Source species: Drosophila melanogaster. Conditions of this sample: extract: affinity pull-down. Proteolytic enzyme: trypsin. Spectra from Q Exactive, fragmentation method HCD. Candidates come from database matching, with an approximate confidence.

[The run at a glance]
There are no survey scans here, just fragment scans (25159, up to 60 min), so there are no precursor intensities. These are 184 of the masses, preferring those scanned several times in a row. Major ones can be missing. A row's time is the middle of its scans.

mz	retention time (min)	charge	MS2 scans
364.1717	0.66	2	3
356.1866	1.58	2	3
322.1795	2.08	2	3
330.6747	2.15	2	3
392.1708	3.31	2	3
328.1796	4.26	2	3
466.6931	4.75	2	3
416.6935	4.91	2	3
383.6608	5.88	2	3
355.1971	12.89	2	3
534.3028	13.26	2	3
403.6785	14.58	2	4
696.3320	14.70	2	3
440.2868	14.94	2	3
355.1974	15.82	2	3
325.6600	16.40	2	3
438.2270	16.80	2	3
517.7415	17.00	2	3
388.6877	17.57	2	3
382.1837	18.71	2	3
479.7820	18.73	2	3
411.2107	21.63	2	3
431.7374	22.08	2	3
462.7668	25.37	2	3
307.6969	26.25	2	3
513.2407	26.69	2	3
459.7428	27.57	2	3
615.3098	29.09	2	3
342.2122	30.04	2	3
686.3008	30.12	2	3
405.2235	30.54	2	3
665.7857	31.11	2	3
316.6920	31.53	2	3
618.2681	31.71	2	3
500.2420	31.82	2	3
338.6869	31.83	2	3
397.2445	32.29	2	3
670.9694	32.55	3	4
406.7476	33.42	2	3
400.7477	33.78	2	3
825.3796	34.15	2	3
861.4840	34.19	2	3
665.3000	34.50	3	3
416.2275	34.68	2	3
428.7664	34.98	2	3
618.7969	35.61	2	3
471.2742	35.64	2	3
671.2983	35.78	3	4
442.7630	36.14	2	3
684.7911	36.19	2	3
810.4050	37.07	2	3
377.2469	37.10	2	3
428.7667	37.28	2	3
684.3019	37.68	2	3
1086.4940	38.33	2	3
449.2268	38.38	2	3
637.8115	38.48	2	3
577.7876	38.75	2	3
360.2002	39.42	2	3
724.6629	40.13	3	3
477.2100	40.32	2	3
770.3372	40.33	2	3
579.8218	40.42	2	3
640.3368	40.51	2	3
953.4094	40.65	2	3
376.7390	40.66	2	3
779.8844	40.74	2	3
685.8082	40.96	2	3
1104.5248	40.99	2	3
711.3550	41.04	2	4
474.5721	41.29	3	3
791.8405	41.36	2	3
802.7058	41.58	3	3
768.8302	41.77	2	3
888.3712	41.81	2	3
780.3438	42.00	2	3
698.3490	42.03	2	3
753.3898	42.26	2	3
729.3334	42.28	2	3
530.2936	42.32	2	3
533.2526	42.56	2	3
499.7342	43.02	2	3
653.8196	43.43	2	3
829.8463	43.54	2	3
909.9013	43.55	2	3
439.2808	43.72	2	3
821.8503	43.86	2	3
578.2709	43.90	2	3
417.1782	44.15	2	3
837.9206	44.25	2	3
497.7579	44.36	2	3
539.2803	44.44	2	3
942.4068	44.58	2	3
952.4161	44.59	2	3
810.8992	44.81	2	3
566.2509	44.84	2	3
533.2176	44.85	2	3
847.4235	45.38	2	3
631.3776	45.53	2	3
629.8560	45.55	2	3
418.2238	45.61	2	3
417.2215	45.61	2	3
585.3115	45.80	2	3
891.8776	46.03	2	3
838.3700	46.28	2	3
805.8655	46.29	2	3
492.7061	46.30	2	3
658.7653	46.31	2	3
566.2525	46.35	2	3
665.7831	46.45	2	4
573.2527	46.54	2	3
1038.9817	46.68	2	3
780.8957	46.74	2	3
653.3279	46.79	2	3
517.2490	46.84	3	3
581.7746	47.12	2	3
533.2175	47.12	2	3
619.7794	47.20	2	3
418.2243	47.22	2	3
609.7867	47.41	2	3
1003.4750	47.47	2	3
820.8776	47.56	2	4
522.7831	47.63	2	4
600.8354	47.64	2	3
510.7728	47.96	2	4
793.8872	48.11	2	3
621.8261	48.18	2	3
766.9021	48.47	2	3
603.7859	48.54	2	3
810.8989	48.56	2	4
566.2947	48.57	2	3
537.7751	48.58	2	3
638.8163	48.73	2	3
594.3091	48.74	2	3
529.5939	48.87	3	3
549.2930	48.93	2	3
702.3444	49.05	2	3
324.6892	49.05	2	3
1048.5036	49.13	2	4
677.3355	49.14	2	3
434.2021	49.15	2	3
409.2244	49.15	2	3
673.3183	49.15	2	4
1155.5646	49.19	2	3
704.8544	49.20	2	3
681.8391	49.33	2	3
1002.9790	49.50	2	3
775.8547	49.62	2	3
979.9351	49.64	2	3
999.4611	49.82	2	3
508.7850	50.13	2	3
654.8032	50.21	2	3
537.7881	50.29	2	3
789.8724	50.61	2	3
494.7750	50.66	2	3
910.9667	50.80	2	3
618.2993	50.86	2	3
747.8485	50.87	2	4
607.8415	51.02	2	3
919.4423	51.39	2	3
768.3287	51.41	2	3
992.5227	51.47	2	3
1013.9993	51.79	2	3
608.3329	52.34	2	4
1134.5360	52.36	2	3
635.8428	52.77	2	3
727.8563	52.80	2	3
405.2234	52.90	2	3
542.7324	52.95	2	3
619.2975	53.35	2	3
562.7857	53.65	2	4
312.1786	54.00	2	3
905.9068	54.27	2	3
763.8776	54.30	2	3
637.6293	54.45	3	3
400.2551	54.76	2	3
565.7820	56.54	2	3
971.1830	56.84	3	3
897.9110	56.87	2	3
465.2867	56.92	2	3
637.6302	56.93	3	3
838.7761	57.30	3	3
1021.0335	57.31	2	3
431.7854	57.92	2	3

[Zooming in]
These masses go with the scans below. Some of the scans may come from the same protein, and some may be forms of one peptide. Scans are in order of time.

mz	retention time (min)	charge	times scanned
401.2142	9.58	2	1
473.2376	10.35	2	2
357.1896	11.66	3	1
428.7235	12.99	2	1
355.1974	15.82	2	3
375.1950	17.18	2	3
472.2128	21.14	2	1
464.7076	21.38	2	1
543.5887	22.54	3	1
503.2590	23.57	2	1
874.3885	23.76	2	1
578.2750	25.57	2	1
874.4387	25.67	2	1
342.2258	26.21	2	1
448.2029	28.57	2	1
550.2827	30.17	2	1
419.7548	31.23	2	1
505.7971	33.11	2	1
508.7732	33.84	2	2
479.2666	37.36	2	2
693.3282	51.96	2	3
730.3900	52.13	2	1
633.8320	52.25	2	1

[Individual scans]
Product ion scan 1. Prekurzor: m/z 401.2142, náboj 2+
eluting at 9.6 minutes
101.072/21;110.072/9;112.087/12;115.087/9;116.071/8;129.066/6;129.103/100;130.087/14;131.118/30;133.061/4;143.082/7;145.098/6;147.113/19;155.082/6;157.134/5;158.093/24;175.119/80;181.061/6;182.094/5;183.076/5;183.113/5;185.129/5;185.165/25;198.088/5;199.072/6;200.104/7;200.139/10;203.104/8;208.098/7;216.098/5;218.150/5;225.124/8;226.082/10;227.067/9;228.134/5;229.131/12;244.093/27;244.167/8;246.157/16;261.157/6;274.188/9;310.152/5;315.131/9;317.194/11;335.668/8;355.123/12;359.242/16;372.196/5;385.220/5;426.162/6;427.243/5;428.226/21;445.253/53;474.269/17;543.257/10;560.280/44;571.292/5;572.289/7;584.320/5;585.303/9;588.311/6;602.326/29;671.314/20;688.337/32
Peptide matches:
1. IQDQAAR - 99%
Protein: C11.1, isoform A (c11.1, Q9W350)
Identified fragments: 175.12 = y1, 445.25 = y4, 560.28 = y5, 688.34 = y6, 158.09 = y1-NH3, 101.07 = imm Q, 428.23 = y4-NH3, 671.31 = y6-NH3, 246.16 = y2, 229.13 = y2-NH3, 112.09 = imm R-NH3, 317.19 = y3, 543.26 = y5-NH3, 315.13 = internal-DQA, 335.67 = y6-H2O 2+, 225.12 = b2-NH3, 427.24 = y4-H2O

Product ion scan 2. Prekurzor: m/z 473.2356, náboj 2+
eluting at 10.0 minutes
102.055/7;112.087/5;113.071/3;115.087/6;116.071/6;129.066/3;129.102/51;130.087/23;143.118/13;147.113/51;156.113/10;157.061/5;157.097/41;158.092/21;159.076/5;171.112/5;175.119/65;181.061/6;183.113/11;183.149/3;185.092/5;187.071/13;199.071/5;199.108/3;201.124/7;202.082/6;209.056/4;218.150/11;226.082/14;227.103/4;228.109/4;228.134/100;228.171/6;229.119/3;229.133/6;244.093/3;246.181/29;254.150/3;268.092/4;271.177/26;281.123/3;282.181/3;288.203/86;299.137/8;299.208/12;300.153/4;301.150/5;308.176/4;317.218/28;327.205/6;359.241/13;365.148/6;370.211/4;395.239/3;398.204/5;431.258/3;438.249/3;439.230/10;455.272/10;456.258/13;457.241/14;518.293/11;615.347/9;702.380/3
Peptide matches:
1. ENSPSNVAK - 99%
Protein: Eukaryotic translation initiation factor 4G1, isoform B (eIF4G1, A8DZ29)
Identified fragments: 129.10 = y1-H2O, 147.11 = y1, 317.22 = y3, 130.09 = y1-NH3, 226.08 = b2-H2O, 299.21 = y3-H2O, 518.29 = y5, 218.15 = y2, 615.35 = y6, 299.14 = internal-NSP, 102.06 = a1, 201.12 = y2-NH3, 398.20 = internal-PSNV, 301.15 = internal-SNV, 308.18 = y6 2+, 431.26 = y4, 244.09 = b2, 702.38 = y7, 281.12 = internal-NSP-H2O

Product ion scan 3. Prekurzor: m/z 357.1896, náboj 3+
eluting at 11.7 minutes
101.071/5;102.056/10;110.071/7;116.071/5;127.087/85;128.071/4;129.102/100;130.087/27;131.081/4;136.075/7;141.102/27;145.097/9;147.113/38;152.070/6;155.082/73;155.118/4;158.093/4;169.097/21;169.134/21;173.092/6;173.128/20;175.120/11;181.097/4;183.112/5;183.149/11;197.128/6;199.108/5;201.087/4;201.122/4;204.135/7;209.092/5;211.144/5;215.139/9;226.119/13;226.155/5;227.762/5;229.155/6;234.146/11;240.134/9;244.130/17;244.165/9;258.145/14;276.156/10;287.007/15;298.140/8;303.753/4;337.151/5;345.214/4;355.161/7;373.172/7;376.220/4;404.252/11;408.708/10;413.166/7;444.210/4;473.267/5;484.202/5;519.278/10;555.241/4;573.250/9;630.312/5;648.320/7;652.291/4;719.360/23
Peptide matches:
1. GPVPAEDKEK - 99%
Protein: Transmembrane protein 120 homolog (CG32795, Q9U1M2)
Identified fragments: 129.10 = y1-H2O, 127.09 = a2, 155.08 = b2, 147.11 = y1, 130.09 = y1-NH3, 719.36 = y6, 258.15 = y2-H2O, 404.25 = y3, 519.28 = y4, 102.06 = imm E, 408.71 = y7 2+, 276.16 = y2, 298.14 = internal-PAE, 648.32 = y5, 355.16 = internal-EDK-H2O, 413.17 = internal-PAED, 373.17 = internal-EDK, 226.16 = a3, 630.31 = y5-H2O, 444.21 = internal-AEDK

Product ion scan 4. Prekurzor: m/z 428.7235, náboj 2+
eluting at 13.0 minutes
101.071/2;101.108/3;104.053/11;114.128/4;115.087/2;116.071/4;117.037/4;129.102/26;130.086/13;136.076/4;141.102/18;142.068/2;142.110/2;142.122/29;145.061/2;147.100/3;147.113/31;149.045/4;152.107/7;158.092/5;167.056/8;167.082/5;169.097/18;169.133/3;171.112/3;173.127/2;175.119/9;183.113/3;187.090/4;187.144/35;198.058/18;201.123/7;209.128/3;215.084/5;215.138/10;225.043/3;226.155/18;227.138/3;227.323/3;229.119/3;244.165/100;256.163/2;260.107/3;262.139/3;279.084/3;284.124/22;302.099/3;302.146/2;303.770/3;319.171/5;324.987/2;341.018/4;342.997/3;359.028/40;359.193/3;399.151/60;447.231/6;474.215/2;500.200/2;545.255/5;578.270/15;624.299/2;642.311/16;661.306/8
Peptide matches:
1. ITPADDPK - 99%
Protein: Titin (sls, Q9I7U4)
Identified fragments: 244.17 = y2, 399.15 = internal-PADD, 187.14 = a2, 147.11 = y1, 129.10 = y1-H2O, 284.12 = internal-PAD, 226.16 = y2-H2O, 642.31 = y6, 130.09 = y1-NH3, 215.14 = b2, 545.26 = y5, 101.11 = imm K, 227.14 = y2-NH3, 302.10 = internal-ADD, 359.19 = y3, 474.22 = y4, 624.30 = y6-H2O

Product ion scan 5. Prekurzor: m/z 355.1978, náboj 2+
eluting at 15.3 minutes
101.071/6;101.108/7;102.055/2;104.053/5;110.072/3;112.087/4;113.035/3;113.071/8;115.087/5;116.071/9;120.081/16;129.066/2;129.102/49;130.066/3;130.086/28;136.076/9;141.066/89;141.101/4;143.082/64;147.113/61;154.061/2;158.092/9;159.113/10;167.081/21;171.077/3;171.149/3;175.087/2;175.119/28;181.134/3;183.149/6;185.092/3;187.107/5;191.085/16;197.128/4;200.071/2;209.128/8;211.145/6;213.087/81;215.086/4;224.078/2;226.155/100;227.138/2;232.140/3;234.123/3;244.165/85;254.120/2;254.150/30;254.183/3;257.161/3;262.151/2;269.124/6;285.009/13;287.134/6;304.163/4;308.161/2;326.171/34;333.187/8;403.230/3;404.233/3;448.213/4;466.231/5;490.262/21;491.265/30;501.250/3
Peptide matches: no reliable match

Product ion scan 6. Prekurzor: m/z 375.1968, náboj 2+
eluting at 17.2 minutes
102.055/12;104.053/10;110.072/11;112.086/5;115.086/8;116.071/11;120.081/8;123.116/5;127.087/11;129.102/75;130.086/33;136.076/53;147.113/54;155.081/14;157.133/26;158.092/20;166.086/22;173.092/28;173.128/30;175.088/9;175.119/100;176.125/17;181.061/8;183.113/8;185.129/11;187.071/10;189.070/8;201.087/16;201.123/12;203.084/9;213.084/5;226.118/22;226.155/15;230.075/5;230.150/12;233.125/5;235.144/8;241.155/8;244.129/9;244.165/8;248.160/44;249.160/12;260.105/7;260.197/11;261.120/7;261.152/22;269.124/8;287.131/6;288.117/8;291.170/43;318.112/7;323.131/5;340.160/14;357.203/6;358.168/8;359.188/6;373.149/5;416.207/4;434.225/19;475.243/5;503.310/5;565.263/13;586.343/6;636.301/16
Peptide matches:
1. IAMGETK - 98%
Protein: Large ribosomal subunit protein uL23m (mRpL23, Q9W021)
Identified fragments: 129.10 = y1-H2O, 147.11 = y1, 248.16 = y2, 130.09 = y1-NH3, 157.13 = a2, 434.23 = y4, 636.30 = y6, 565.26 = y5, 230.15 = y2-H2O, 102.06 = imm E, 185.13 = b2, 104.05 = imm M, 288.12 = internal-GET, 318.11 = internal-MGE, 260.11 = internal-AMG

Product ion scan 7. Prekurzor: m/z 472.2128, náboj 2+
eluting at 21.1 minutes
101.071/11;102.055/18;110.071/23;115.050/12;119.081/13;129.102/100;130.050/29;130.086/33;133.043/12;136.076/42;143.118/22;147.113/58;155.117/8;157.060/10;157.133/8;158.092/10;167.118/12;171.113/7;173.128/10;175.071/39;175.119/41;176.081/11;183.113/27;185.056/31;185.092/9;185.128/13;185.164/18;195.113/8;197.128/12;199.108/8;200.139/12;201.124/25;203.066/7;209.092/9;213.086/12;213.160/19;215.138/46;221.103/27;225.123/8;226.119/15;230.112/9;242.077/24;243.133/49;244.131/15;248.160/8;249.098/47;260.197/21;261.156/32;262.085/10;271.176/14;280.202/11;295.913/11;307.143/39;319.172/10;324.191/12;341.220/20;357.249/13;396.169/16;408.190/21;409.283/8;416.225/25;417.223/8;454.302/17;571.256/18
Peptide matches:
1. DSGLYTC[Carbamidomethyl]K - 98%
Protein: Titin (sls, Q9I7U4)
Identified fragments: 129.10 = y1-H2O, 147.11 = y1, 136.08 = imm Y, 307.14 = y2, 175.07 = a2, 130.09 = y1-NH3, 185.06 = b2-H2O, 242.08 = b3-H2O, 408.19 = y3, 571.26 = y4, 133.04 = imm C(cam), 203.07 = b2

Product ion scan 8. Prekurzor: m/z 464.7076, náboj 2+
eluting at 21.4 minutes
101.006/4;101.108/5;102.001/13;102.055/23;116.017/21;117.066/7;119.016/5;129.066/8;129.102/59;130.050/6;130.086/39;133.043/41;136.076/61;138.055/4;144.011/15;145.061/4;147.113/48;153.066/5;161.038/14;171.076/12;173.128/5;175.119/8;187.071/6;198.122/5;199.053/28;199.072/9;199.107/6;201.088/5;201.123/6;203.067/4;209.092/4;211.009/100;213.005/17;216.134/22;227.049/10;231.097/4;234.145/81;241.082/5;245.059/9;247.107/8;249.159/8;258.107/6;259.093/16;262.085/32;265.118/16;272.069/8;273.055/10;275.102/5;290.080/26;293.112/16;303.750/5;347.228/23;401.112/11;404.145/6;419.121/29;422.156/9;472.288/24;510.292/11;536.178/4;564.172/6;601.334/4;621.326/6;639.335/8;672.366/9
Peptide matches:
1. C[Carbamidomethyl]EEYLSK - 99%
Protein: GH11341p (Rpn5, Q9V3Z4)
Identified fragments: 234.15 = y2, 136.08 = imm Y, 129.10 = y1-H2O, 147.11 = y1, 133.04 = a1, 130.09 = y1-NH3, 262.09 = a2, 419.12 = b3, 290.08 = b2, 347.23 = y3, 102.06 = imm E, 216.13 = y2-H2O, 259.09 = internal-EE, 293.11 = internal-EY, 265.12 = internal-EY-CO, 510.29 = y4, 401.11 = b3-H2O, 422.16 = internal-EEY, 639.34 = y5, 272.07 = b2-H2O, 564.17 = b4-H2O, 404.15 = internal-EEY-H2O, 621.33 = y5-H2O, 201.12 = internal-LS, 241.08 = internal-EE-H2O, 101.11 = imm K, 275.10 = internal-EY-H2O, 173.13 = internal-LS-CO, 231.10 = internal-EE-CO

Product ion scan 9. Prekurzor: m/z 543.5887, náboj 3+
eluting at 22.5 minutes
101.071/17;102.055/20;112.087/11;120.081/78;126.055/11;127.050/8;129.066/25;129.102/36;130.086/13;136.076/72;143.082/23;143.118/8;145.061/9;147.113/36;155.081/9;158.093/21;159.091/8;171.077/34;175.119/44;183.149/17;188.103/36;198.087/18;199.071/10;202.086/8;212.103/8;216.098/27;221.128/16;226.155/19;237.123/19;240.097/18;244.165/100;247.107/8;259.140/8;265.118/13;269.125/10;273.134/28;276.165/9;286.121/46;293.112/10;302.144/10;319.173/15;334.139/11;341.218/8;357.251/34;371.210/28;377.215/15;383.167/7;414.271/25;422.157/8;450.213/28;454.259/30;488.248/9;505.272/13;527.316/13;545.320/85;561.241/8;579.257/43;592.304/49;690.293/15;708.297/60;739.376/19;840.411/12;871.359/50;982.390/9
Peptide matches:
1. GSEQQTSATFSQTTR - 99%
Protein: Eukaryotic translation initiation factor 4G1, isoform B (eIF4G1, A8DZ29)
Identified fragments: 120.08 = imm F, 592.30 = y5, 175.12 = y1, 158.09 = y1-NH3, 102.06 = imm E, 739.38 = y6, 101.07 = imm Q, 377.22 = y3, 505.27 = y4, 840.41 = y7, 112.09 = imm R-NH3, 488.25 = y4-NH3, 276.17 = y2, 145.06 = b2, 259.14 = y2-NH3, 127.05 = b2-H2O

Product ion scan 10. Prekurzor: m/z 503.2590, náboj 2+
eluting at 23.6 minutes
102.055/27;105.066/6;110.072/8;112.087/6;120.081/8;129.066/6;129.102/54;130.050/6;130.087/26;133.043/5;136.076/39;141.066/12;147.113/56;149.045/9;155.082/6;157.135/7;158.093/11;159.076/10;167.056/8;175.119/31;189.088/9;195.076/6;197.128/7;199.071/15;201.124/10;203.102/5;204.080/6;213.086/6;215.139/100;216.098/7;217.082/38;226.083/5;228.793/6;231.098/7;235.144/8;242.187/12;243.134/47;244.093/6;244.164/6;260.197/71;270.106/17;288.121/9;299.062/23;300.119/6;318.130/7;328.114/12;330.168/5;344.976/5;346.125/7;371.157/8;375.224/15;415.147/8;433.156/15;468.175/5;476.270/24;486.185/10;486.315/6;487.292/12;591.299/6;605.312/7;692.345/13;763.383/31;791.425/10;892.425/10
Peptide matches:
1. IEASETDLK - 99%
Protein: Eukaryotic translation initiation factor 4G1, isoform B (eIF4G1, A8DZ29)
Identified fragments: 215.14 = a2, 260.20 = y2, 147.11 = y1, 129.10 = y1-H2O, 243.13 = b2, 217.08 = internal-SE, 763.38 = y7, 102.06 = imm E, 130.09 = y1-NH3, 476.27 = y4, 270.11 = internal-EAS-H2O, 375.22 = y3, 433.16 = internal-SETD, 199.07 = internal-SE-H2O, 692.35 = y6, 242.19 = y2-H2O, 141.07 = internal-AS-H2O, 328.11 = internal-ETD-H2O, 892.43 = y8, 159.08 = internal-AS, 189.09 = internal-SE-CO, 288.12 = internal-EAS, 346.13 = internal-ETD, 605.31 = y5, 318.13 = internal-SET, 231.10 = internal-ET, 300.12 = internal-SET-H2O, 213.09 = internal-ET-H2O, 203.10 = internal-ET-CO, 330.17 = internal-TDL

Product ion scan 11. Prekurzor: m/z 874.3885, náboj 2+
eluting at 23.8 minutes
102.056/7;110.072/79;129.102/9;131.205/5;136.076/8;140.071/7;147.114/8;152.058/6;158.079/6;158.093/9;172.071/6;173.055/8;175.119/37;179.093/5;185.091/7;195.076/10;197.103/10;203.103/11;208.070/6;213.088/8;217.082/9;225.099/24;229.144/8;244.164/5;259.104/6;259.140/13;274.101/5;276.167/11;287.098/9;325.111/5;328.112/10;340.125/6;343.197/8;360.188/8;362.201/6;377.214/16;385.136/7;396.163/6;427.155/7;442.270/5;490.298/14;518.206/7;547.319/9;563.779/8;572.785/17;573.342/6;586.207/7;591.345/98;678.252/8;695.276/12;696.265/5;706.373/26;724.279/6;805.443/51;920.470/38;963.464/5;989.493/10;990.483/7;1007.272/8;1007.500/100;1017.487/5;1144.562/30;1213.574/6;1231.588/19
Peptide matches:
1. ETDGNSHSDVDTLTTR - 99%
Protein: Protein transport protein Sec31A (Sec31, A0A0B4LEZ1)
Identified fragments: 1007.50 = y9, 591.35 = y5, 110.07 = imm H, 805.44 = y7, 920.47 = y8, 175.12 = y1, 1144.56 = y10, 706.37 = y6, 225.10 = internal-SH, 1231.59 = y11, 572.79 = y10 2+, 377.21 = y3, 490.30 = y4, 259.14 = y2-NH3, 276.17 = y2, 203.10 = a2, 197.10 = internal-SH-CO, 989.49 = y9-H2O, 328.11 = b3-H2O, 158.09 = y1-NH3, 217.08 = internal-TD, 287.10 = internal-DGN, 360.19 = y3-NH3, 213.09 = b2-H2O, 563.78 = y10-H2O 2+, 173.06 = internal-DG, 586.21 = b6-H2O, 427.16 = internal-SHSD, 990.48 = y9-NH3, 385.14 = b4-H2O, 102.06 = a1, 172.07 = internal-GN, 396.16 = internal-GNSH, 1213.57 = y11-H2O, 340.13 = internal-HSD, 573.34 = y5-H2O, 259.10 = internal-GNS, 274.10 = internal-TDG

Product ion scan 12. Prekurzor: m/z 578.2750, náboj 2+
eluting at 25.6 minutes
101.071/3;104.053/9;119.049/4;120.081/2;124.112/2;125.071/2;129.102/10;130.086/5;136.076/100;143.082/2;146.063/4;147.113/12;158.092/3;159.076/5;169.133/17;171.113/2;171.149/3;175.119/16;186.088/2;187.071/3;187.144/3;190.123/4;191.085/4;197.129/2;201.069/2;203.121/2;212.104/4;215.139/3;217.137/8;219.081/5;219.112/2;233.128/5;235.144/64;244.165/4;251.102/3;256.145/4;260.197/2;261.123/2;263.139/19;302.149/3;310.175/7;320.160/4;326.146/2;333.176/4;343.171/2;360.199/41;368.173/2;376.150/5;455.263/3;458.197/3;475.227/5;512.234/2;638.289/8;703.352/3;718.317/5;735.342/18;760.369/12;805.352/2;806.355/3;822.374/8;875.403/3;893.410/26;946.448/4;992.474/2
Peptide matches:
1. YVASPYDGQR - 99%
Protein: C11.1, isoform A (c11.1, Q9W350)
Identified fragments: 136.08 = imm Y, 235.14 = a2, 360.20 = y3, 893.41 = y8, 263.14 = b2, 735.34 = y6, 175.12 = y1, 822.37 = y7, 638.29 = y5, 233.13 = internal-PY-CO, 475.23 = y4, 376.15 = internal-PYD, 159.08 = internal-AS, 718.32 = y6-NH3, 158.09 = y1-NH3, 101.07 = imm Q, 875.40 = y8-H2O, 458.20 = y4-NH3, 343.17 = y3-NH3, 186.09 = internal-GQ, 171.11 = internal-VA, 805.35 = y7-NH3, 261.12 = internal-PY, 368.17 = y6 2+, 992.47 = y9

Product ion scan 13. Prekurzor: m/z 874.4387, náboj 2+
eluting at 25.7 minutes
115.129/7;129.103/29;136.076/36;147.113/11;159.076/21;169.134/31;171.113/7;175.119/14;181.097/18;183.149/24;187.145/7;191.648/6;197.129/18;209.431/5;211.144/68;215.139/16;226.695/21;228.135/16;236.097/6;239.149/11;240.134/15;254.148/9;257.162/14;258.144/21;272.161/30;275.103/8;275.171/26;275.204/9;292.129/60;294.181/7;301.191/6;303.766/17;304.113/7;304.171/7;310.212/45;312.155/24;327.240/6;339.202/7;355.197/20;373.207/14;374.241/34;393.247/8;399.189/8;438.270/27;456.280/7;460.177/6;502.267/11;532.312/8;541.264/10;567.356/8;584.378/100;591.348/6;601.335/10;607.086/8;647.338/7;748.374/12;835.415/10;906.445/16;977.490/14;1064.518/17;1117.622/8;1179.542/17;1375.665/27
Peptide matches:
1. TGLTPVDSAASTDEQKK - 99%
Protein: GH11341p (Rpn5, Q9V3Z4)
Identified fragments: 272.16 = b3, 129.10 = y1-H2O, 1375.67 = y13, 312.16 = internal-PVD, 159.08 = b2, 355.20 = b4-H2O, 1064.52 = y10, 1179.54 = y11, 906.45 = y8, 977.49 = y9, 373.21 = b4, 748.37 = y6, 147.11 = y1, 835.42 = y7, 541.26 = internal-PVDSAA, 275.20 = y2, 254.15 = b3-H2O, 532.31 = y4, 399.19 = internal-PVDS, 304.11 = internal-STD, 647.34 = y5

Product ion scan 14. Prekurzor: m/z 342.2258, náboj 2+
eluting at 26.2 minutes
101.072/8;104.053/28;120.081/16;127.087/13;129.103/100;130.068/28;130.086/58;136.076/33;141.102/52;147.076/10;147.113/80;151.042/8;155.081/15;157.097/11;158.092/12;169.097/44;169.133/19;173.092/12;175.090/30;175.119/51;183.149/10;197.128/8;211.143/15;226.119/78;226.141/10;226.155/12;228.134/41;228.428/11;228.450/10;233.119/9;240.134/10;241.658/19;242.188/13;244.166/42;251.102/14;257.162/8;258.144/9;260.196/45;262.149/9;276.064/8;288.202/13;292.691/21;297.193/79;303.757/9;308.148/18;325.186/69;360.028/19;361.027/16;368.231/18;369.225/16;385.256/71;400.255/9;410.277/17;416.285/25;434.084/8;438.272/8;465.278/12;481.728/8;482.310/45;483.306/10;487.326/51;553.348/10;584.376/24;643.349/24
Peptide matches:
1. VPAGVLK - 98%
Protein: Titin (sls, Q9I7U4)
Identified fragments: 129.10 = y1-H2O, 147.11 = y1, 297.19 = a4, 226.12 = internal-PAG, 325.19 = b4, 130.09 = y1-NH3, 487.33 = y5, 260.20 = y2, 244.17 = y5 2+, 228.13 = internal-AGV, 416.29 = y4, 584.38 = y6, 292.69 = y6 2+, 169.13 = a2, 242.19 = y2-H2O, 197.13 = b2, 438.27 = internal-PAGVL

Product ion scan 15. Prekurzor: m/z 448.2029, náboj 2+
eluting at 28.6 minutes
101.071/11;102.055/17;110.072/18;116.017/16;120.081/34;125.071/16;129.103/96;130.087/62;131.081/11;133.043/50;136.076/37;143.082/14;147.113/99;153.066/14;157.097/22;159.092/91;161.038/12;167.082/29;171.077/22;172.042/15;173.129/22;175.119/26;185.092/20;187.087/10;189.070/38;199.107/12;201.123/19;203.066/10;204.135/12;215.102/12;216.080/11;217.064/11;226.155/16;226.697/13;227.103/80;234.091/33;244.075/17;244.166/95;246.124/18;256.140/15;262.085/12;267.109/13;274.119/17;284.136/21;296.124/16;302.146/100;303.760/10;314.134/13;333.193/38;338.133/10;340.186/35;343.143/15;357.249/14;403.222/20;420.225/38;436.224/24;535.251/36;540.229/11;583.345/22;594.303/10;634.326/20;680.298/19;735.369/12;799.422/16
Peptide matches:
1. C[Carbamidomethyl]TVDSWK - 99%
Protein: Protein transport protein Sec31A (Sec31, A0A0B4LEZ1)
Identified fragments: 147.11 = y1, 129.10 = y1-H2O, 159.09 = imm W, 130.09 = y1-NH3, 133.04 = a1, 333.19 = y2, 420.23 = y3, 535.25 = y4, 234.09 = a2, 634.33 = y5, 244.08 = b2-H2O, 343.14 = b3-H2O, 262.09 = b2, 735.37 = y6

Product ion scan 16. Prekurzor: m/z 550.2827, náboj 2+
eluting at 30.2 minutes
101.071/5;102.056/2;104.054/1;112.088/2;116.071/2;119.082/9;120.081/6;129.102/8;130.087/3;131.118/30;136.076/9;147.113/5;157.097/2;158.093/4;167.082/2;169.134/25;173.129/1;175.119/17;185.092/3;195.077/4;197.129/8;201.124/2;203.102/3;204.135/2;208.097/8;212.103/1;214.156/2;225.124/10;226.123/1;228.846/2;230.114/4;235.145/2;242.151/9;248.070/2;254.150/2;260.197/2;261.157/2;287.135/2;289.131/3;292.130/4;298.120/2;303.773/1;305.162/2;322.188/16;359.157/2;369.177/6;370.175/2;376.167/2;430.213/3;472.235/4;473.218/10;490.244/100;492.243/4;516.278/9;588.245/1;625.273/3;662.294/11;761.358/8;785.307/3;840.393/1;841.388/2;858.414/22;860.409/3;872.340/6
Peptide matches:
1. LQPVGDPSMR - 99%
Protein: Titin (sls, Q9I7U4)
Identified fragments: 490.24 = y4, 169.13 = internal-PV-CO, 858.41 = y8, 175.12 = y1, 662.29 = y6, 473.22 = y4-NH3, 225.12 = b2-NH3, 242.15 = b2, 761.36 = y7, 197.13 = internal-PV, 129.10 = internal-VG-CO, 369.18 = internal-PVGD, 101.07 = imm Q, 158.09 = y1-NH3, 472.24 = y4-H2O, 289.13 = y2-NH3, 185.09 = internal-PS, 112.09 = imm R-NH3, 254.15 = internal-PVG, 157.10 = internal-VG, 214.16 = a2, 841.39 = y8-NH3, 376.17 = y3-NH3, 167.08 = internal-PS-H2O, 104.05 = imm M, 588.25 = y5-NH3

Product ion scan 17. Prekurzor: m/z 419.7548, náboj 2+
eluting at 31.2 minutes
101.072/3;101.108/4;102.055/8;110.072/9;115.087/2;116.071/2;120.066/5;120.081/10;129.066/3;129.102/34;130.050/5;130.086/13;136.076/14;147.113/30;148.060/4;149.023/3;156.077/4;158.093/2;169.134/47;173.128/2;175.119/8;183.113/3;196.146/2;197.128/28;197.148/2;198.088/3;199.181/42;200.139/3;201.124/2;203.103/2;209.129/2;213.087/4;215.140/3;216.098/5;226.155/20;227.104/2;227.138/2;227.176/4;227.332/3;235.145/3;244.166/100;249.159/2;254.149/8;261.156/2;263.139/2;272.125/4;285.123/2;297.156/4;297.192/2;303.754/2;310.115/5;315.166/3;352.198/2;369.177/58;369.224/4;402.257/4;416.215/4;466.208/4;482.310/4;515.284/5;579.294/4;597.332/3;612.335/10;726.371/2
Peptide matches:
1. LIPVGDPK - 98%
Protein: Titin (sls, Q9I7U4)
Identified fragments: 244.17 = y2, 369.18 = internal-PVGD, 199.18 = a2, 129.10 = y1-H2O, 147.11 = y1, 226.16 = y2-H2O, 130.09 = y1-NH3, 612.34 = y6, 254.15 = internal-PVG, 515.28 = y5, 272.13 = internal-VGD, 101.11 = imm K, 227.18 = b2, 416.22 = y4, 227.14 = y2-NH3

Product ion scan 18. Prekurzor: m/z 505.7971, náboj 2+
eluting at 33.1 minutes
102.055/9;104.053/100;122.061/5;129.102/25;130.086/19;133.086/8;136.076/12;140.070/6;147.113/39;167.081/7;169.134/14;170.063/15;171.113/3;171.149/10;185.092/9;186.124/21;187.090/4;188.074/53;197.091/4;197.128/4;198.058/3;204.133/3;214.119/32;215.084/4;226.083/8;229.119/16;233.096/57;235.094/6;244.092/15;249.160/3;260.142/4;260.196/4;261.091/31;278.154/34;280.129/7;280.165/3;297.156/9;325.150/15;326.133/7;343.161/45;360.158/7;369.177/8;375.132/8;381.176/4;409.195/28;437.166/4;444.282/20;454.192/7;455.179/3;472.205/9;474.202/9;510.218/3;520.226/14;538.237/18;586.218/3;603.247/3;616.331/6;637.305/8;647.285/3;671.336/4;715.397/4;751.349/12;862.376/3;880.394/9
Peptide matches:
1. VVPVGDPSLK - 90%
Protein: Titin (sls, Q9I7U4)
Identified fragments: 147.11 = y1, 129.10 = y1-H2O, 444.28 = y4, 130.09 = y1-NH3, 171.15 = a2, 616.33 = y6, 260.20 = y2, 715.40 = y7
Likely interfering peptide: MENVEMMK (2+, m/z 506.22): 261.09 = b2, 278.15 = y2, 375.13 = b3, 409.20 = y3, 474.20 = b4, 538.24 = y4, 603.25 = b5, 637.31 = y5, 751.35 = y6, 880.39 = y7

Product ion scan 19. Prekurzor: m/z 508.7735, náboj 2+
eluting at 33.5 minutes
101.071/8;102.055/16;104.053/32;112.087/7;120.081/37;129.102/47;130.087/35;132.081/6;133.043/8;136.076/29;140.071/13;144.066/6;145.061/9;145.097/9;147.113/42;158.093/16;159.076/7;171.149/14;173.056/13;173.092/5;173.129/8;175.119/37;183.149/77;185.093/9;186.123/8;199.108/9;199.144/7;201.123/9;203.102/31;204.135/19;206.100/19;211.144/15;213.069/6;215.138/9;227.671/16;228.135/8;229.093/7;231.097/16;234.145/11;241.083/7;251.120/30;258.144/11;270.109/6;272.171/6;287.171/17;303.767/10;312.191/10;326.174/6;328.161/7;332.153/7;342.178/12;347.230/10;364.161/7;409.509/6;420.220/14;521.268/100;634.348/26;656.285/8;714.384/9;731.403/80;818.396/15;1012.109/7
Peptide matches:
1. DGLPITASSR - 95%
Protein: Titin (sls, Q9I7U4)
Identified fragments: 521.27 = y5, 731.40 = y7, 175.12 = y1, 634.35 = y6, 158.09 = y1-NH3, 420.22 = y4, 173.06 = b2, 258.14 = a3, 312.19 = internal-PIT, 145.06 = a2, 714.38 = y7-NH3, 112.09 = imm R-NH3, 332.15 = y3-NH3

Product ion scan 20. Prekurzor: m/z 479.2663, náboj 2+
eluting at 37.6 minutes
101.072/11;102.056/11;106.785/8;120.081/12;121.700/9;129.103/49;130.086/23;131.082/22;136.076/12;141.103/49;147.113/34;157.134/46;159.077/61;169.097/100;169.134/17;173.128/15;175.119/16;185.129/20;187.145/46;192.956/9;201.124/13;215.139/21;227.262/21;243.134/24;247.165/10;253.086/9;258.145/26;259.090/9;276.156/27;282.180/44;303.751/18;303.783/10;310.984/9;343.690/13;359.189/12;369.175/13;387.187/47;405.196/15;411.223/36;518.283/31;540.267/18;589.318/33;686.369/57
Peptide matches:
1. TGLPALEEK - 99%
Protein: Serpin 4 (Spn42Da, Q7K8Y5)
Identified fragments: 159.08 = b2, 686.37 = y6, 129.10 = y1-H2O, 387.19 = y3-H2O, 282.18 = internal-LPA, 411.22 = internal-PALE, 147.11 = y1, 589.32 = y5, 518.28 = y4, 276.16 = y2, 258.15 = y2-H2O, 130.09 = y1-NH3, 131.08 = a2, 540.27 = internal-PALEE, 405.20 = y3, 343.69 = y6 2+, 102.06 = imm E

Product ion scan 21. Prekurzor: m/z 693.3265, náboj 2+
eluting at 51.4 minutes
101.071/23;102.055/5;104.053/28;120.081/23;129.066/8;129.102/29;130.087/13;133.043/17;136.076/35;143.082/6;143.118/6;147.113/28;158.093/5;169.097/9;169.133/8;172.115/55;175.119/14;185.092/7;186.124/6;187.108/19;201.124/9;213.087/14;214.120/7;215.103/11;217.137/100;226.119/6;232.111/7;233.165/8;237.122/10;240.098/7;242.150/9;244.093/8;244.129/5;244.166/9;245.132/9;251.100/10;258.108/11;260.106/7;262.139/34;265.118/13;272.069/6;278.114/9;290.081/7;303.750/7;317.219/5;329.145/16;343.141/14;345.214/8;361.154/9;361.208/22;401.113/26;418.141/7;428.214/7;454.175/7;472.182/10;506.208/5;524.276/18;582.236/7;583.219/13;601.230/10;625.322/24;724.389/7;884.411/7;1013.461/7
Peptide matches:
1. MIQEC[Carbamidomethyl]VTYVDK - 99%
Protein: GH11341p (Rpn5, Q9V3Z4)
Identified fragments: 217.14 = a2, 136.08 = imm Y, 262.14 = y2, 129.10 = y1-H2O, 147.11 = y1, 104.05 = imm M, 625.32 = y5, 101.07 = imm Q, 361.21 = y3, 524.28 = y4, 133.04 = imm C(cam), 343.14 = internal-C[Carbamidomethyl]VT-H2O, 130.09 = y1-NH3, 245.13 = b2, 361.15 = internal-C[Carbamidomethyl]VT, 884.41 = y7, 418.14 = internal-QEC[Carbamidomethyl], 1013.46 = y8, 724.39 = y6, 244.13 = y2-H2O, 102.06 = imm E

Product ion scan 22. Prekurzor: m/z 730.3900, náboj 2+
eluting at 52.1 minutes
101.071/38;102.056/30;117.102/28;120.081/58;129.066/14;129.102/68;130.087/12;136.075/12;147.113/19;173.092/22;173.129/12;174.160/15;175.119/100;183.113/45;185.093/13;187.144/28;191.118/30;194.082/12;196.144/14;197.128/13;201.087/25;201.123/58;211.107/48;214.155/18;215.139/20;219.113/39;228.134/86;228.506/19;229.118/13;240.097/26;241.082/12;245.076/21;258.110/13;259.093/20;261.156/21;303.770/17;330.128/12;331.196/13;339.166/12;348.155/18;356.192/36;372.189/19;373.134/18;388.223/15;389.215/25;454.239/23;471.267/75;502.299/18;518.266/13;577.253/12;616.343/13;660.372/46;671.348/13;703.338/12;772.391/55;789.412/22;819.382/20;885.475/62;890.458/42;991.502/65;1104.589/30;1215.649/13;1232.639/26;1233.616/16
Peptide matches:
1. VQQLTTESALVDR - 99%
Protein: Protein transport protein Sec31A (Sec31, A0A0B4LEZ1)
Identified fragments: 175.12 = y1, 228.13 = b2, 991.50 = y9, 772.39 = y7-NH3, 211.11 = b2-NH3, 660.37 = y6, 890.46 = y8, 101.07 = imm Q, 356.19 = b3, 1104.59 = y10, 102.06 = imm E, 1232.64 = y11, 389.22 = y3, 789.41 = y7, 372.19 = y3-NH3, 502.30 = y4, 339.17 = b3-NH3
Likely interfering peptide: FAEEVITAEPAQR (2+, m/z 730.87): 219.11 = b2, 348.16 = b3, 471.27 = y4, 671.35 = y6, 885.48 = y8

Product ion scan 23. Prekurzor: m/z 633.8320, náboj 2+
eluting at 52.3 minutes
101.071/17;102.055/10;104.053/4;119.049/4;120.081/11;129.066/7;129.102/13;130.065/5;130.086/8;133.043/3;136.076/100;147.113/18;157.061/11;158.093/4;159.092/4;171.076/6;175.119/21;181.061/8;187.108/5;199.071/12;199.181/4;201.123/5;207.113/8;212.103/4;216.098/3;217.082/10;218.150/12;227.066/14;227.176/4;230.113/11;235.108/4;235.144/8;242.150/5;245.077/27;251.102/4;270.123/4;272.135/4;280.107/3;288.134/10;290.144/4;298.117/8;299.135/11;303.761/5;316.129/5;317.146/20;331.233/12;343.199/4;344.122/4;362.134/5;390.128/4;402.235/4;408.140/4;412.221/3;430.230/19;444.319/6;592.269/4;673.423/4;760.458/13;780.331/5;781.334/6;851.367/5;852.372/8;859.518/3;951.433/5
Peptide matches:
1. EDYVSTQIIAK - 99%
Protein: GH11341p (Rpn5, Q9V3Z4)
Identified fragments: 136.08 = imm Y, 245.08 = b2, 317.15 = internal-STQ, 430.23 = internal-STQI, 147.11 = y1, 101.07 = imm Q, 227.07 = b2-H2O, 760.46 = y7, 129.10 = y1-H2O, 331.23 = y3, 218.15 = y2, 230.11 = internal-TQ, 299.14 = internal-STQ-H2O, 217.08 = a2, 102.06 = a1, 130.09 = y1-NH3, 444.32 = y4, 201.12 = y2-NH3, 242.15 = internal-QI, 187.11 = internal-VS, 343.20 = internal-TQI, 408.14 = b3, 199.18 = internal-II-CO, 673.42 = y6, 390.13 = b3-H2O, 227.18 = internal-II, 212.10 = internal-TQ-H2O, 859.52 = y8

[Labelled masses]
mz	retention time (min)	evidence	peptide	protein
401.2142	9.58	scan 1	IQDQAAR	c11.1
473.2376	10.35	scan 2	ENSPSNVAK	eIF4G1
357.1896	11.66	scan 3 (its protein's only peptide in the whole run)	GPVPAEDKEK	CG32795 (rests on one peptide)
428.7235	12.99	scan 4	ITPADDPK	sls
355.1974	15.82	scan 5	unknown	-
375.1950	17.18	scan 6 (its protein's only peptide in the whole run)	IAMGETK	mRpL23 (rests on one peptide)
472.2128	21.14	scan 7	DSGLYTC[Carbamidomethyl]K	sls
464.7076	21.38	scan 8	C[Carbamidomethyl]EEYLSK	Rpn5
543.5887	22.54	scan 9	GSEQQTSATFSQTTR	eIF4G1
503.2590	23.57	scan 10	IEASETDLK	eIF4G1
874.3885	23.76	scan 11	ETDGNSHSDVDTLTTR	Sec31
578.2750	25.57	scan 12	YVASPYDGQR	c11.1
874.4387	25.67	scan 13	TGLTPVDSAASTDEQKK	Rpn5
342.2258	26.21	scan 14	VPAGVLK	sls
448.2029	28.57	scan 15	C[Carbamidomethyl]TVDSWK	Sec31
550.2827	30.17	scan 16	LQPVGDPSMR	sls
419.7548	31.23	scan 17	LIPVGDPK	sls
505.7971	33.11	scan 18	VVPVGDPSLK	sls
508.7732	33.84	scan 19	DGLPITASSR	sls
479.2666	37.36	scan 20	TGLPALEEK	Spn42Da
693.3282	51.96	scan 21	MIQEC[Carbamidomethyl]VTYVDK	Rpn5
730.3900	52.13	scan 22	VQQLTTESALVDR	Sec31
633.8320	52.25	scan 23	EDYVSTQIIAK	Rpn5

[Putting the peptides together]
- Scans 1 and 12: 2 peptides of C11.1, isoform A (c11.1, Q9W350). These scans cover residues 299-305 and 1426-1435 of its 1742 residues.
- Scans 2, 9 and 10: 3 peptides of Eukaryotic translation initiation factor 4G1, isoform B (eIF4G1, A8DZ29). These scans cover residues 1529-1543, 1552-1560 and 1688-1696 of its 1919 residues.
- Scans 4, 7, 14, 16, 17, 18 and 19: 7 peptides of Titin (sls, Q9I7U4). These scans cover residues 790-799, 1314-1323, 1714-1721, 2512-2521, 3425-3432, 3607-3614 and 18033-18039 of its 18141 residues.
- Scans 8, 13, 21 and 23: 4 peptides of GH11341p (Rpn5, Q9V3Z4). These scans cover residues 104-114, 197-207, 257-273 and 430-436 of its 502 residues.
- Scans 11, 15 and 22: 3 peptides of Protein transport protein Sec31A (Sec31, A0A0B4LEZ1). These scans cover residues 404-416, 485-500 and 636-642 of its 1260 residues.